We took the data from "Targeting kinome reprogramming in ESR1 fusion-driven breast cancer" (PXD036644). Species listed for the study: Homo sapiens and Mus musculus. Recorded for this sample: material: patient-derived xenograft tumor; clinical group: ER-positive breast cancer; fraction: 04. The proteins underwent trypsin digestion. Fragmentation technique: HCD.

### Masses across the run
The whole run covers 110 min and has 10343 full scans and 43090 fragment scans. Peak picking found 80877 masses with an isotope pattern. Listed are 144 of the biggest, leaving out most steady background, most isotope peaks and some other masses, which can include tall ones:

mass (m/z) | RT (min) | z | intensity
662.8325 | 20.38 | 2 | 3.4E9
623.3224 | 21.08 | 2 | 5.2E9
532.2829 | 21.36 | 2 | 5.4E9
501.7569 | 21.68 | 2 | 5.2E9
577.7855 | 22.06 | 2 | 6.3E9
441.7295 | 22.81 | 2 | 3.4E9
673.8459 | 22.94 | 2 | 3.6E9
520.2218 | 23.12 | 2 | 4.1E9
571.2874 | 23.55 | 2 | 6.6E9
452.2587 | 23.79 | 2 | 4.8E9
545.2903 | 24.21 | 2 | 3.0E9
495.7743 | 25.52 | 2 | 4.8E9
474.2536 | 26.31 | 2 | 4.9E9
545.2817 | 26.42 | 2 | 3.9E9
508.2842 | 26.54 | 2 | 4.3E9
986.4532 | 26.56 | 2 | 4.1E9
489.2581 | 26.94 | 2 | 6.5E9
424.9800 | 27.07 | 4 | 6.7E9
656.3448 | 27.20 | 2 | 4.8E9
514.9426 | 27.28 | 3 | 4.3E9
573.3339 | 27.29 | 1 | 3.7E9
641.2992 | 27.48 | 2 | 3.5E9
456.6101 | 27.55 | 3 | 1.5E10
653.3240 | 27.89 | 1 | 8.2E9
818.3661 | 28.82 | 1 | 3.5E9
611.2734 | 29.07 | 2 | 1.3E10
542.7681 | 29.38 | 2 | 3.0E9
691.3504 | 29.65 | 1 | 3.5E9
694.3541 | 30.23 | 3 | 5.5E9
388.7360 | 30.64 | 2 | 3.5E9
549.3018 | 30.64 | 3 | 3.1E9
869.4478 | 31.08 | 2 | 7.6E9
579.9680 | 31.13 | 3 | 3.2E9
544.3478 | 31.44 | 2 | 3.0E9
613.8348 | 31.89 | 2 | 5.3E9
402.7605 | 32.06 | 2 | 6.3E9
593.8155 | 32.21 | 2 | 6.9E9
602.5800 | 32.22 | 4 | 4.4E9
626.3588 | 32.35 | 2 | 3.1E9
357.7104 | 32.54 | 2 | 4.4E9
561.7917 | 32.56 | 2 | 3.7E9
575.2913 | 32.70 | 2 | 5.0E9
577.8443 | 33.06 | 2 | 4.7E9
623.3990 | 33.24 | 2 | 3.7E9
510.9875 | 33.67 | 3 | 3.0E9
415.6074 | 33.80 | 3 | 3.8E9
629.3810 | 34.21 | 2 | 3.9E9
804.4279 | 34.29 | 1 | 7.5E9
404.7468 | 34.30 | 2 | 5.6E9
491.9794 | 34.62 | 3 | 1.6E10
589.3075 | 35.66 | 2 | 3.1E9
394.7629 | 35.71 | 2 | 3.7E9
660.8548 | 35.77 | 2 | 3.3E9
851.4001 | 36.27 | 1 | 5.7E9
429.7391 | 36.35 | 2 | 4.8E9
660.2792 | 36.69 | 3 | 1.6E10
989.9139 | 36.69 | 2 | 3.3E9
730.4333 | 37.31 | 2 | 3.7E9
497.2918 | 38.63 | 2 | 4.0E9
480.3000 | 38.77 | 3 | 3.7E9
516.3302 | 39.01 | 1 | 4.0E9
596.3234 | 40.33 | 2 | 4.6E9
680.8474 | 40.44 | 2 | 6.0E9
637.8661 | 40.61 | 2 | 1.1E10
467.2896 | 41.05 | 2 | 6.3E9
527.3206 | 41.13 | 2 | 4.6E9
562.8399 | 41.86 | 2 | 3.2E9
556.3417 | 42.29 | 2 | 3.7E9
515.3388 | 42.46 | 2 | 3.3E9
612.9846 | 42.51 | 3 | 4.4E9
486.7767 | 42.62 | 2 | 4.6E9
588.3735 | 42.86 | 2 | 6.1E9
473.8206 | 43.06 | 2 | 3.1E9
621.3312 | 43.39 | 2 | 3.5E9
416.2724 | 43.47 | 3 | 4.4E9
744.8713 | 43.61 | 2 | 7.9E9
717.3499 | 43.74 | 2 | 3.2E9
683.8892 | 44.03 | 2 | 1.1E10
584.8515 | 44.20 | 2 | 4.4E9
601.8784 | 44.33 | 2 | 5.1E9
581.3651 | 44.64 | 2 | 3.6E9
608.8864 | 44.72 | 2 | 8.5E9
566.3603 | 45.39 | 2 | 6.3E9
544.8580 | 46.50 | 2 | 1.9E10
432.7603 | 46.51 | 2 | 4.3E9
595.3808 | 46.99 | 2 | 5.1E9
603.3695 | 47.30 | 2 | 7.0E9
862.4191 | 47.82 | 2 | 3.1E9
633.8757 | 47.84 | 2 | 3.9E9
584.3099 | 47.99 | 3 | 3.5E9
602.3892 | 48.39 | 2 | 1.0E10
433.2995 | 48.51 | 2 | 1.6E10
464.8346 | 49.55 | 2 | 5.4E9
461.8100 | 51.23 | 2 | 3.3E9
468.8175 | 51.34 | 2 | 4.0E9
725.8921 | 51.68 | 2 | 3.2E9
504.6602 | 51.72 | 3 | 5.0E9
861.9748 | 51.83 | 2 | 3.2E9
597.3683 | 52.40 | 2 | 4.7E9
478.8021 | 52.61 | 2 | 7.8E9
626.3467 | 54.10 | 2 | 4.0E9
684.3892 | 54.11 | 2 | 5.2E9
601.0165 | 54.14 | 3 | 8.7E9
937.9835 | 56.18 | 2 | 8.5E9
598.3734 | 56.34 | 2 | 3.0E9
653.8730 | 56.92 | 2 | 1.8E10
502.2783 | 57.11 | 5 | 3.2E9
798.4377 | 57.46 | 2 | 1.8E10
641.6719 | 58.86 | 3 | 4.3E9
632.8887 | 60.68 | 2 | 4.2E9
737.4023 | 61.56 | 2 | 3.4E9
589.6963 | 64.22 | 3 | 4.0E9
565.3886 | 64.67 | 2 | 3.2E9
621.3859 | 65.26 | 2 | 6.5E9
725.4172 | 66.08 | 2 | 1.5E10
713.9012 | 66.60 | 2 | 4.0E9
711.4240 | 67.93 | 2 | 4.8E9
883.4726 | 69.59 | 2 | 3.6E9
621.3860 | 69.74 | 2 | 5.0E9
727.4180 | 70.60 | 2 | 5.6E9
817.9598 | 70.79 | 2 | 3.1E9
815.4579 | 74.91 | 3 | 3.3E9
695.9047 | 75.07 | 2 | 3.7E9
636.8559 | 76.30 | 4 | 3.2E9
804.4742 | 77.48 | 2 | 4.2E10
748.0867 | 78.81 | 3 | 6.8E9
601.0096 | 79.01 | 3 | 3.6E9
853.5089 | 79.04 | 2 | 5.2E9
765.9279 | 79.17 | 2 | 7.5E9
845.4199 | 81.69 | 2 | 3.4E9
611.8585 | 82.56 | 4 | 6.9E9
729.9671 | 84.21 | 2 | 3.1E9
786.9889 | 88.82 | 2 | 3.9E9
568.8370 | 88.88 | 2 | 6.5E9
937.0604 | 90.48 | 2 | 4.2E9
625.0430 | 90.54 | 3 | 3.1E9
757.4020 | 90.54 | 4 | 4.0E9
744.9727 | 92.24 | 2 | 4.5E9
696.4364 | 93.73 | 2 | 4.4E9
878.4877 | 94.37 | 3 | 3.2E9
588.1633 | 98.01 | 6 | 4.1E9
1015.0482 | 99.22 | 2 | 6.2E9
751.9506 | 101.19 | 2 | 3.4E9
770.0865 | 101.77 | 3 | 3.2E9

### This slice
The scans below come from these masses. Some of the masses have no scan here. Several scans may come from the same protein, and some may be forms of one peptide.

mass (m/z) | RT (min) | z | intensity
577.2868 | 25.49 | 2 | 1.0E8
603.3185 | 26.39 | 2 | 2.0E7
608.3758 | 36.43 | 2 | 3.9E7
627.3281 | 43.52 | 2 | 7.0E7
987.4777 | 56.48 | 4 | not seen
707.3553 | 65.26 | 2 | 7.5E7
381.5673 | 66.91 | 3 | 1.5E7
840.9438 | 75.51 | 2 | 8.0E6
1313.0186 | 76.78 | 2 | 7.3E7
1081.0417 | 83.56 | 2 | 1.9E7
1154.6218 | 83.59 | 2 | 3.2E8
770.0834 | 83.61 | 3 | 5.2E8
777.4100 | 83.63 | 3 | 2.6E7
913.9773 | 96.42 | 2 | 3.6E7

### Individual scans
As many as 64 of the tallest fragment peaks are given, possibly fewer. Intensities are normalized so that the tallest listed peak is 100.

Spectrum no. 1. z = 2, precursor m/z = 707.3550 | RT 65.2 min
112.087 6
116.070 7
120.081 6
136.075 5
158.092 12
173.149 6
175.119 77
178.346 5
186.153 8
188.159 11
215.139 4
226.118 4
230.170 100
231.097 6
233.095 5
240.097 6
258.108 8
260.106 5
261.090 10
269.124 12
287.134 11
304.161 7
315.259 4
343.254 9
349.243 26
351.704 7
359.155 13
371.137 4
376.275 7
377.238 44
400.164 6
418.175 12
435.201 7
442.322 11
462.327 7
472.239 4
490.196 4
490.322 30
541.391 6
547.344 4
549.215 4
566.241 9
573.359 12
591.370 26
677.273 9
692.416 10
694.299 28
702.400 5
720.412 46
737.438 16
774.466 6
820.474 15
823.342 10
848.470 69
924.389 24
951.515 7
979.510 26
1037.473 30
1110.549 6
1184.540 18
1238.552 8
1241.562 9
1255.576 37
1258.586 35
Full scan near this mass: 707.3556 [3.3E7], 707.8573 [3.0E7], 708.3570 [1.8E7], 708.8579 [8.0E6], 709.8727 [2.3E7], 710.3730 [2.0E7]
Assignment: [+229.1629]-FLTEQMMER [almost certain]
Source protein: Cohesin subunit SA-1 (STAG1, Q8WVM7, Homo sapiens)
Peak identities:
| m/z | ion |
|---|---|
| 230.170 | whole tag |
| 175.119 | y1 |
| 848.470 | b5 |
| 720.412 | b4 |
| 377.238 | b1 |
| 1037.473 | y8 |
| 490.322 | b2 |
| 694.299 | y5 |
| 979.510 | b6 |
| 591.370 | b3 |
| 349.243 | a1 |
| 924.389 | y7 |
| 820.474 | a5 |
| 359.155 | internal TEQ |
| 573.359 | b3-18 |
| 418.175 | y3-17 |
| 158.092 | y1-17 |
| 287.134 | y2-17 |
| 692.416 | a4 |
| 261.090 | internal ME |
| 823.342 | y6 |
| 566.241 | y4 |
| 677.273 | y5-17 |
| 258.108 | internal EQ |
| 304.161 | y2 |
| 462.327 | a2 |
| 951.515 | a6 |
| 435.201 | y3 |
| 112.087 | imm. R-17 |
| 120.081 | imm. F |
| 240.097 | internal EQ-18 |
| 1110.549 | b7 |
| 231.097 | internal TE |
| 702.400 | b4-18 |
| 233.095 | internal ME-28 |
| 260.106 | internal QM |
| 490.196 | internal TEQM |
| 472.239 | internal LTEQ |
| 549.215 | y4-17 |
| 215.139 | internal LT |

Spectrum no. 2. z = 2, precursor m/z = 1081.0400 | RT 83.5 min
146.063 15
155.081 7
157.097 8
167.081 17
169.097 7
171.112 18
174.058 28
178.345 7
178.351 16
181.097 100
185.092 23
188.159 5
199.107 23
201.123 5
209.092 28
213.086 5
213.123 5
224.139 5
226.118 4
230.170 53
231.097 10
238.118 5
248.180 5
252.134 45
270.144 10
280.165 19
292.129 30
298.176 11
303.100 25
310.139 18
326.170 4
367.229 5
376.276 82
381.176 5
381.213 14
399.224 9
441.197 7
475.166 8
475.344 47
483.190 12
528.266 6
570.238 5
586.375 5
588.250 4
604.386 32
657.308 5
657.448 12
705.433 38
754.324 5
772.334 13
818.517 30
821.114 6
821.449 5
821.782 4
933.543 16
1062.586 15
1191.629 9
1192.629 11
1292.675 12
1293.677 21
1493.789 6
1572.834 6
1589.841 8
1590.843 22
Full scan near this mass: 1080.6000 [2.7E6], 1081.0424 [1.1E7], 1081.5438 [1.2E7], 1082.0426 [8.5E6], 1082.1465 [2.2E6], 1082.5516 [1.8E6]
Assignment: [+42.0106]-MEPTAPSLTEEDLTEVK[+229.1629] [almost certain]
Source protein: B-cell lymphoma/leukemia 10 (BCL10, O95999, Homo sapiens)
Peak identities:
| m/z | ion |
|---|---|
| 376.276 | y1 |
| 230.170 | whole tag |
| 475.344 | y2 |
| 252.134 | internal PTA-18 |
| 705.433 | y4 |
| 604.386 | y3 |
| 818.517 | y5 |
| 174.058 | b1 |
| 303.100 | b2 |
| 280.165 | internal PSL-18 |
| 933.543 | y6 |
| 146.063 | a1 |
| 1062.586 | y7 |
| 483.190 | b4-18 |
| 1292.675 | y9 |
| 298.176 | internal PSL |
| 1192.629 | y8 M+1 |
| 270.144 | internal PTA |
| 399.224 | internal PSLT |
| 1191.629 | y8 |
| 475.166 | internal TEED |
| 1589.841 | y12 |
| 528.266 | internal PSLTE |
| 586.375 | y3-18 |
| 657.308 | internal PSLTEE |

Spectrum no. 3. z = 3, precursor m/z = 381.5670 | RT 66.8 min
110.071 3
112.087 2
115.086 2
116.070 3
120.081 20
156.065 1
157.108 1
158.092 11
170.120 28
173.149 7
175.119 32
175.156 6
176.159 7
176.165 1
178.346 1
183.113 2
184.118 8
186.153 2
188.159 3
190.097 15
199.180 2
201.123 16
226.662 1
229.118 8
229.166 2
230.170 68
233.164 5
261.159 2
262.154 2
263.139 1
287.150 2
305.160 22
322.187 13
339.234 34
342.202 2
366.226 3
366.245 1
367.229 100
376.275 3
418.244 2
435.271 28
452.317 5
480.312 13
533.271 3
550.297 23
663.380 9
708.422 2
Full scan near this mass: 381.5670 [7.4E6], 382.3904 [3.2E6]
Assignment: [+229.1629]-HILDIFR [almost certain]
Source protein: Histone lysine demethylase PHF8 (PHF8, Q9UPP1, Homo sapiens)
Peak identities:
| m/z | ion |
|---|---|
| 367.229 | b1 |
| 230.170 | whole tag |
| 339.234 | a1 |
| 175.119 | y1 |
| 435.271 | y3 |
| 550.297 | y4 |
| 305.160 | y2-17 |
| 120.081 | imm. F |
| 201.123 | internal LD-28 |
| 480.312 | b2 |
| 322.187 | y2 |
| 158.092 | y1-17 |
| 663.380 | y5 |
| 184.118 | b1^2 |
| 229.118 | internal LD |
| 233.164 | internal IF-28 |
| 452.317 | a2 |
| 533.271 | y4-17 |
| 110.071 | imm. H |
| 342.202 | internal ILD |
| 418.244 | y3-17 |
| 708.422 | b4 |
| 112.087 | imm. R-17 |
| 261.159 | internal IF |
| 157.108 | y1-18 |

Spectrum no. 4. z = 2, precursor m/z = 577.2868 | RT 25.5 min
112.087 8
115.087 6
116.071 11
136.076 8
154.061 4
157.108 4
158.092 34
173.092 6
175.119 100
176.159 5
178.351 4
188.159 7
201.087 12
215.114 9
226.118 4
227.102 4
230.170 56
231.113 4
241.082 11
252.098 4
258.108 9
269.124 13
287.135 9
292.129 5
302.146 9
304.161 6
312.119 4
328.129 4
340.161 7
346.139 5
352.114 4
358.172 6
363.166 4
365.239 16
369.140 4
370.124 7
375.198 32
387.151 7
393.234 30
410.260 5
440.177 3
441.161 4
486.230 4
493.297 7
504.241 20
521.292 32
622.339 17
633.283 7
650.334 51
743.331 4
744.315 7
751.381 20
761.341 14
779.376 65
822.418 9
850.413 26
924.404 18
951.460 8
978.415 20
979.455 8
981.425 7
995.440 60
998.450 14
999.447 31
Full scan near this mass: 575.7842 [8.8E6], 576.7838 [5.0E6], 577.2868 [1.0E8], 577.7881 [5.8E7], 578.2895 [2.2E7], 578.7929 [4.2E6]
Assignment: [+229.1629]-YQEEAER [almost certain]
Source protein: Maestro heat-like repeat-containing protein family member 1 (MROH1, Q8NDA8, Homo sapiens) (or a close relative)
Peak identities:
| m/z | ion |
|---|---|
| 175.119 | y1 |
| 779.376 | b4 |
| 230.170 | whole tag |
| 650.334 | b3 |
| 158.092 | y1-17 |
| 521.292 | b2 |
| 375.198 | y3 |
| 393.234 | b1 |
| 850.413 | b5 |
| 751.381 | a4 |
| 504.241 | y4 |
| 622.339 | a3 |
| 365.239 | a1 |
| 761.341 | y6 |
| 201.087 | internal EA |
| 258.108 | internal QE |
| 822.418 | a5 |
| 287.135 | y2-17 |
| 112.087 | imm. R-17 |
| 979.455 | b6 |
| 136.076 | imm. Y |
| 951.460 | a6 |
| 633.283 | y5 |
| 744.315 | y6-17 |
| 387.151 | internal QEE |
| 493.297 | a2 |
| 358.172 | y3-17 |
| 173.092 | internal EA-28 |
| 304.161 | y2 |
| 369.140 | internal QEE-18 |
| 486.230 | y4-18 |
| 743.331 | y6-18 |
| 157.108 | y1-18 |

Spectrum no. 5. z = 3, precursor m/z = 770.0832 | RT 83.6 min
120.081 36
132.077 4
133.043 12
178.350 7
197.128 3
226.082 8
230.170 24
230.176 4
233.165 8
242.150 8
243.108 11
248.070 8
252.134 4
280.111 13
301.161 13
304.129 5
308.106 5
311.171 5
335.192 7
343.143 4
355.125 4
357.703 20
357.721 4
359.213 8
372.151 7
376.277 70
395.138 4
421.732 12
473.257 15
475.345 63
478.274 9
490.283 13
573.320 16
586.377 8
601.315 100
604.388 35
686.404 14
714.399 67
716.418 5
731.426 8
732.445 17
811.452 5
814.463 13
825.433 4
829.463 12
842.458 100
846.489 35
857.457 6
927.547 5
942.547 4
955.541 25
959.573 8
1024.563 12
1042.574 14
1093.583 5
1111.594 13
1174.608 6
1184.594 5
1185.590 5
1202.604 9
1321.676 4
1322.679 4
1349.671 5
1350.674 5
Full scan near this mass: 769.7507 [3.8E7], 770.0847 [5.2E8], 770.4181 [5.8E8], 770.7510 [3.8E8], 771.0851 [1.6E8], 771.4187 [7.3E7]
Assignment: [+229.1629]-ENQLQLSC[+57.0215]FINQEVK[+229.1629] [almost certain]
Source protein: Ubiquitin carboxyl-terminal hydrolase 14 (USP14, P54578, Homo sapiens)
Peak identities:
| m/z | ion |
|---|---|
| 601.315 | b3 |
| 842.458 | b5 |
| 376.277 | y1 |
| 714.399 | b4 |
| 475.345 | y2 |
| 120.081 | imm. F |
| 604.388 | y3 |
| 846.489 | y5 |
| 955.541 | b6 |
| 230.170 | whole tag |
| 732.445 | y4 |
| 573.320 | a3 |
| 473.257 | b2 |
| 1042.574 | b7 |
| 686.404 | a4 |
| 814.463 | a5 |
| 280.111 | internal C[+57.0215]F-28 |
| 1024.563 | b7-18 |
| 829.463 | y5-17 |
| 133.043 | imm. C(cam) |
| 243.108 | internal NQ |
| 1202.604 | b8 |
| 586.377 | y3-18 |
| 242.150 | internal QL |
| 959.573 | y6 |
| 359.213 | b1 |
| 248.070 | internal SC[+57.0215] |
| 372.151 | internal NQE |
| 1174.608 | a8 |
| 308.106 | internal C[+57.0215]F |
| 1350.674 | b9 M+1 |
| 1185.590 | b8-18 M+1 |
| 1184.594 | b8-18 |
| 927.547 | a6 |
| 1349.671 | b9 |
| 942.547 | y6-17 |
| 395.138 | internal SC[+57.0215]F |
| 825.433 | b5-17 |
| 1322.679 | a9 M+1 |
| 1321.676 | a9 |
| 357.721 | y4-18^2 |

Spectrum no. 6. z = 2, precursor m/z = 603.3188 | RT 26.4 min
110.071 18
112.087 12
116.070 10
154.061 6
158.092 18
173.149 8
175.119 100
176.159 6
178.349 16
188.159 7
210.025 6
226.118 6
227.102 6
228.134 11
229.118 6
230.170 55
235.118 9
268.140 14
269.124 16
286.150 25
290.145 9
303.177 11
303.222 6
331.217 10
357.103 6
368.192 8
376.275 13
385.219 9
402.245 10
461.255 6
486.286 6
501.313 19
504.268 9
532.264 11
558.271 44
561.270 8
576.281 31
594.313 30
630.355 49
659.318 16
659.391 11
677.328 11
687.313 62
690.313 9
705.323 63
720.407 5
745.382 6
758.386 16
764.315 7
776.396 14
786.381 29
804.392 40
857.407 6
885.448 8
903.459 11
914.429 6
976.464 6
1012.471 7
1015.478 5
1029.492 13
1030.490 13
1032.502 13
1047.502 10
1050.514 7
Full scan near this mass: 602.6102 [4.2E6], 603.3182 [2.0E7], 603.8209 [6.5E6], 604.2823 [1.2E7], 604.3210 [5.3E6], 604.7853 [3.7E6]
Assignment: [+229.1629]-SGSEDVVQR [about even]; alternatively [+229.1629]-SGSDEVVQR [about even]
Source protein: Maestro heat-like repeat-containing protein family member 1 (MROH1, Q8NDA8, Homo sapiens), if the peptide is right
Peak identities (first sequence):
| m/z | ion |
|---|---|
| 175.119 | y1 |
| 705.323 | b5 |
| 687.313 | b5-18 |
| 230.170 | whole tag |
| 804.392 | b6 |
| 594.313 | prec-18^2 |
| 786.381 | b6-18 |
| 286.150 | y2-17 |
| 501.313 | y4 |
| 158.092 | y1-17 |
| 776.396 | a6 |
| 112.087 | imm. R-17 |
| 303.177 | y2 |
| 677.328 | a5 |
| 903.459 | b7 |
| 228.134 | internal VQ |
| 402.245 | y3 |
| 385.219 | y3-17 |
| 885.448 | b7-18 |
| 461.255 | b3 |
| 745.382 | y6 |

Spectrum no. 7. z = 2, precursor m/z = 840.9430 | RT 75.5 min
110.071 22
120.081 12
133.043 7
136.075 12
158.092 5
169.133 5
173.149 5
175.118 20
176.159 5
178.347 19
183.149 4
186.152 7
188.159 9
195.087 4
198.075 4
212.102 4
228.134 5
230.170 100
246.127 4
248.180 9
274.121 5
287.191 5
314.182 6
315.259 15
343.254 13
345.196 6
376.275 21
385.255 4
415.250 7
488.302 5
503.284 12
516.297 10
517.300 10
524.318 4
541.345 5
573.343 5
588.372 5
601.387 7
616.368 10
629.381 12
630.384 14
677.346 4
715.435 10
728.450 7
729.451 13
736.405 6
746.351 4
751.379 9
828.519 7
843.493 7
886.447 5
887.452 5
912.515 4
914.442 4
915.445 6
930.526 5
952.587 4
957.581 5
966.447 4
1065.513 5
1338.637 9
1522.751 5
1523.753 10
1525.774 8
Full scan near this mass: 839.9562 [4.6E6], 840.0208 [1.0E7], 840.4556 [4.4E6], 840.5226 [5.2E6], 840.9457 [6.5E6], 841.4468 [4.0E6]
Assignment: [+229.1629]-LC[+57.0215]LVQSVC[+57.0215]MVSR [almost certain]
Source protein: Maestro heat-like repeat-containing protein family member 1 (MROH1, Q8NDA8, Homo sapiens)
Peak identities:
| m/z | ion |
|---|---|
| 230.170 | whole tag |
| 175.118 | y1 |
| 315.259 | a1 |
| 343.254 | b1 |
| 503.284 | b2 |
| 715.435 | b4 |
| 616.368 | b3 |
| 1338.637 | y11 |
| 133.043 | imm. C(cam) |
| 843.493 | b5 |
| 930.526 | b6 |
| 158.092 | y1-17 |
| 588.372 | a3 |
| 1065.513 | y9 |
| 912.515 | b6-18 |
| 966.447 | y8 |

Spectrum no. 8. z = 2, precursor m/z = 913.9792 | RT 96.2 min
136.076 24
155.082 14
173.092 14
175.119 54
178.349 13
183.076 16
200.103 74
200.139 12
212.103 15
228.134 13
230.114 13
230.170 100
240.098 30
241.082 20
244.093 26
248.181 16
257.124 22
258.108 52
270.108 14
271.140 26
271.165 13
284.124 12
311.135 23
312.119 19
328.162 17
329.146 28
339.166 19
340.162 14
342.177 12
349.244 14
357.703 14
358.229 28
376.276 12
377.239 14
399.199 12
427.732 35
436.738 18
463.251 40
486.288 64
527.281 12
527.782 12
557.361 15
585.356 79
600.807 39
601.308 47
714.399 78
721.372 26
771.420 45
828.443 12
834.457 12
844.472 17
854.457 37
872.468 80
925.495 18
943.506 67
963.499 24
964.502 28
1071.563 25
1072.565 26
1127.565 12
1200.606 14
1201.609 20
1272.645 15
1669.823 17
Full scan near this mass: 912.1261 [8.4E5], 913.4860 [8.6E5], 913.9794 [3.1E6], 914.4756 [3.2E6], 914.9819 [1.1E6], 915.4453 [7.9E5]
Assignment: [+229.1629]-FSEGALEYLANLDR [highly likely]
Source protein: Maestro heat-like repeat-containing protein family member 1 (MROH1, Q8NDA8, Homo sapiens)
Peak identities:
| m/z | ion |
|---|---|
| 230.170 | whole tag |
| 175.119 | y1 |
| 964.502 | b7 M+1 |
| 721.372 | b5 |
| 963.499 | b7 |
| 136.076 | imm. Y |
| 377.239 | b1 |
| 349.244 | a1 |
| 834.457 | b6 |

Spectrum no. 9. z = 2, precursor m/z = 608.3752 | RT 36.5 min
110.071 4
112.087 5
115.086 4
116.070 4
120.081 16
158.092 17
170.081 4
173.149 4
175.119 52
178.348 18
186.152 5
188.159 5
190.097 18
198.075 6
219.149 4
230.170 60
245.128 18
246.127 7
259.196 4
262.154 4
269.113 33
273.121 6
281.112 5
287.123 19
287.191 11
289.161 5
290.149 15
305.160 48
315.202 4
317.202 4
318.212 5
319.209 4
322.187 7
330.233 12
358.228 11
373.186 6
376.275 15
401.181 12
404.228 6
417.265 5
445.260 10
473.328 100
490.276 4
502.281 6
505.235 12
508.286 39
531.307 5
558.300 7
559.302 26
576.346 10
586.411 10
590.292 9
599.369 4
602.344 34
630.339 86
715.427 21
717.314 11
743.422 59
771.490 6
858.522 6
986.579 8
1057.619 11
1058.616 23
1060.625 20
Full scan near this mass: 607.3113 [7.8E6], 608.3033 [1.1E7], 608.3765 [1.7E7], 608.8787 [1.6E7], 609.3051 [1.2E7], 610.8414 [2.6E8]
Assignment: [+229.1629]-GASGGALPK[+229.1629] [almost certain]
Source protein: Ubiquitin carboxyl-terminal hydrolase 13 (USP13, Q92995, Homo sapiens)
Peak identities:
| m/z | ion |
|---|---|
| 473.328 | y2 |
| 630.339 | b6 |
| 230.170 | whole tag |
| 743.422 | b7 |
| 602.344 | a6 |
| 559.302 | b5 |
| 715.427 | a7 |
| 376.275 | y1 |
| 330.233 | a2 |
| 358.228 | b2 |
| 287.191 | b1 |
| 586.411 | y3 |
| 445.260 | b3 |
| 502.281 | b4 |
| 771.490 | y6 |
| 858.522 | y7 |
| 417.265 | a3 |
| 531.307 | a5 |
| 259.196 | a1 |
| 599.369 | prec-18^2 |

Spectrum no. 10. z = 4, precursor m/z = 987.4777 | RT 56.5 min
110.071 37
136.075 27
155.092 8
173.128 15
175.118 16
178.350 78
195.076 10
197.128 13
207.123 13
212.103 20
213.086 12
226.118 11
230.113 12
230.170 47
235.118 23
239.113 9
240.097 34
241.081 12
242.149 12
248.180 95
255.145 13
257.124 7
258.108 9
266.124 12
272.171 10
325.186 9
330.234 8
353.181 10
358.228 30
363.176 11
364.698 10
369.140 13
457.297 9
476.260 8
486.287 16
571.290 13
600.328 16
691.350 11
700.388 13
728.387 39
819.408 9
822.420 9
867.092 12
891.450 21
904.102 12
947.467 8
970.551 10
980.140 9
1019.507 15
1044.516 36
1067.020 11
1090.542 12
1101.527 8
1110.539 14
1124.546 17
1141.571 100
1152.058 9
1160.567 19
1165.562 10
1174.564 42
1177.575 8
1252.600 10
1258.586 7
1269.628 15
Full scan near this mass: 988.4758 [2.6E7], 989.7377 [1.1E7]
Assignment: none found

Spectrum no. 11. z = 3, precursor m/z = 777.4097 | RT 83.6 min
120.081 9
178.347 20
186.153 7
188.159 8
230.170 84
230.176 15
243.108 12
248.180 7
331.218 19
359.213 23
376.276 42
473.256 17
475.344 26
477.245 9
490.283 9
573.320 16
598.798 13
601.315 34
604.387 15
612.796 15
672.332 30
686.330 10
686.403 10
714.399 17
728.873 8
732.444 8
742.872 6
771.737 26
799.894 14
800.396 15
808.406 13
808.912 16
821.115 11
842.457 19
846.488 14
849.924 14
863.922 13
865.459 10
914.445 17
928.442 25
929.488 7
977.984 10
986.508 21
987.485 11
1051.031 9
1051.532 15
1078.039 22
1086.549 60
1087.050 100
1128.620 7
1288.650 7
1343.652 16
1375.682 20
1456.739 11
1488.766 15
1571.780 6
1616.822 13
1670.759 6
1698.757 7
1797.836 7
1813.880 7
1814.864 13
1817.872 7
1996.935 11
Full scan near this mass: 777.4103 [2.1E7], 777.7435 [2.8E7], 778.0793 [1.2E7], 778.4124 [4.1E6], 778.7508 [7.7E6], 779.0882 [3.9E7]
Assignment: no confident match

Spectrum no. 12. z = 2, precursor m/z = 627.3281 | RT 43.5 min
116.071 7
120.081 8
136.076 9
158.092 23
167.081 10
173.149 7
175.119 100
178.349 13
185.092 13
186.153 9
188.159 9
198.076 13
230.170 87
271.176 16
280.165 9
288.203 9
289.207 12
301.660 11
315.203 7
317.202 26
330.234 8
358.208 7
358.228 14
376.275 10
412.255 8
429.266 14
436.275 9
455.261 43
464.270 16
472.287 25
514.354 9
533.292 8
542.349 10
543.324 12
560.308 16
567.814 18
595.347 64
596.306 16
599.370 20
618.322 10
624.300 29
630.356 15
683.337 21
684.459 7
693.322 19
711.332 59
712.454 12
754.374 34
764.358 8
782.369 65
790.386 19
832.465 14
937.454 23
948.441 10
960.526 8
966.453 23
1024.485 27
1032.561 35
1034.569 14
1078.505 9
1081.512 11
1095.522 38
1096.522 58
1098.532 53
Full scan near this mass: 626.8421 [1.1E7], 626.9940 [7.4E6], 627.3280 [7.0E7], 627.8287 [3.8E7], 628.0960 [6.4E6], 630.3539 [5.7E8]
Assignment: [+229.1629]-SFC[+57.0215]SAPSLR [almost certain]
Source protein: Zinc finger protein 687 (ZNF687, Q8N1G0, Homo sapiens)
Peak identities:
| m/z | ion |
|---|---|
| 175.119 | y1 |
| 230.170 | whole tag |
| 782.369 | b5 |
| 711.332 | b4 |
| 455.261 | y4-17 |
| 754.374 | a5 |
| 624.300 | b3 |
| 317.202 | b1 |
| 472.287 | y4 |
| 966.453 | b7 |
| 937.454 | y8 |
| 158.092 | y1-17 |
| 683.337 | a4 |
| 790.386 | y7 |
| 693.322 | b4-18 |
| 271.176 | y2-17 |
| 596.306 | a3 |
| 464.270 | b2 |
| 630.356 | y6 |
| 185.092 | internal PS |
| 543.324 | y5 |
| 289.207 | a1 |
| 948.441 | b7-18 |
| 167.081 | internal PS-18 |
| 618.322 | prec-18^2 |
| 436.275 | a2 |
| 288.203 | y2 |
| 764.358 | b5-18 |
| 120.081 | imm. F |
| 358.208 | y3-17 |

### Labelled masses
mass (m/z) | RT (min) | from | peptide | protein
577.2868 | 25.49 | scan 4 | [+229.1629]-YQEEAER | MROH1 (or a close relative)
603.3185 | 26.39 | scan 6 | [+229.1629]-SGSEDVVQR (uncertain) | MROH1, if the peptide is right
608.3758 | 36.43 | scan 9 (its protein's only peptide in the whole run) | [+229.1629]-GASGGALPK[+229.1629] | USP13 (rests on one peptide)
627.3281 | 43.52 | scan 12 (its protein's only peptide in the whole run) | [+229.1629]-SFC[+57.0215]SAPSLR | ZNF687 (rests on one peptide)
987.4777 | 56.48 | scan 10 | not assigned | -
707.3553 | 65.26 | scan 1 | [+229.1629]-FLTEQMMER | STAG1
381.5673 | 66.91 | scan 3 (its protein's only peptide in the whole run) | [+229.1629]-HILDIFR | PHF8 (rests on one peptide)
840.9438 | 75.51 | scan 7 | [+229.1629]-LC[+57.0215]LVQSVC[+57.0215]MVSR | MROH1
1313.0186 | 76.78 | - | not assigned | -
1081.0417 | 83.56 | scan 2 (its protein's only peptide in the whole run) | [+42.0106]-MEPTAPSLTEEDLTEVK[+229.1629] | BCL10 (rests on one peptide)
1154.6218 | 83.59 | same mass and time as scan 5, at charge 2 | [+229.1629]-ENQLQLSC[+57.0215]FINQEVK[+229.1629] | USP14
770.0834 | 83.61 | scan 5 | [+229.1629]-ENQLQLSC[+57.0215]FINQEVK[+229.1629] | USP14
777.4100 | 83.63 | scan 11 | not assigned | -
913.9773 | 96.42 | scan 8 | [+229.1629]-FSEGALEYLANLDR | MROH1

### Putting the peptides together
- Scans 4, 7 and 8: 3 peptides of Maestro heat-like repeat-containing protein family member 1 (MROH1, Q8NDA8, Homo sapiens). These scans cover residues 192-205, 678-684 and 790-801 of its 1641 residues. 1 of the peptides could also come from a close relative. Scan 6 may belong here too.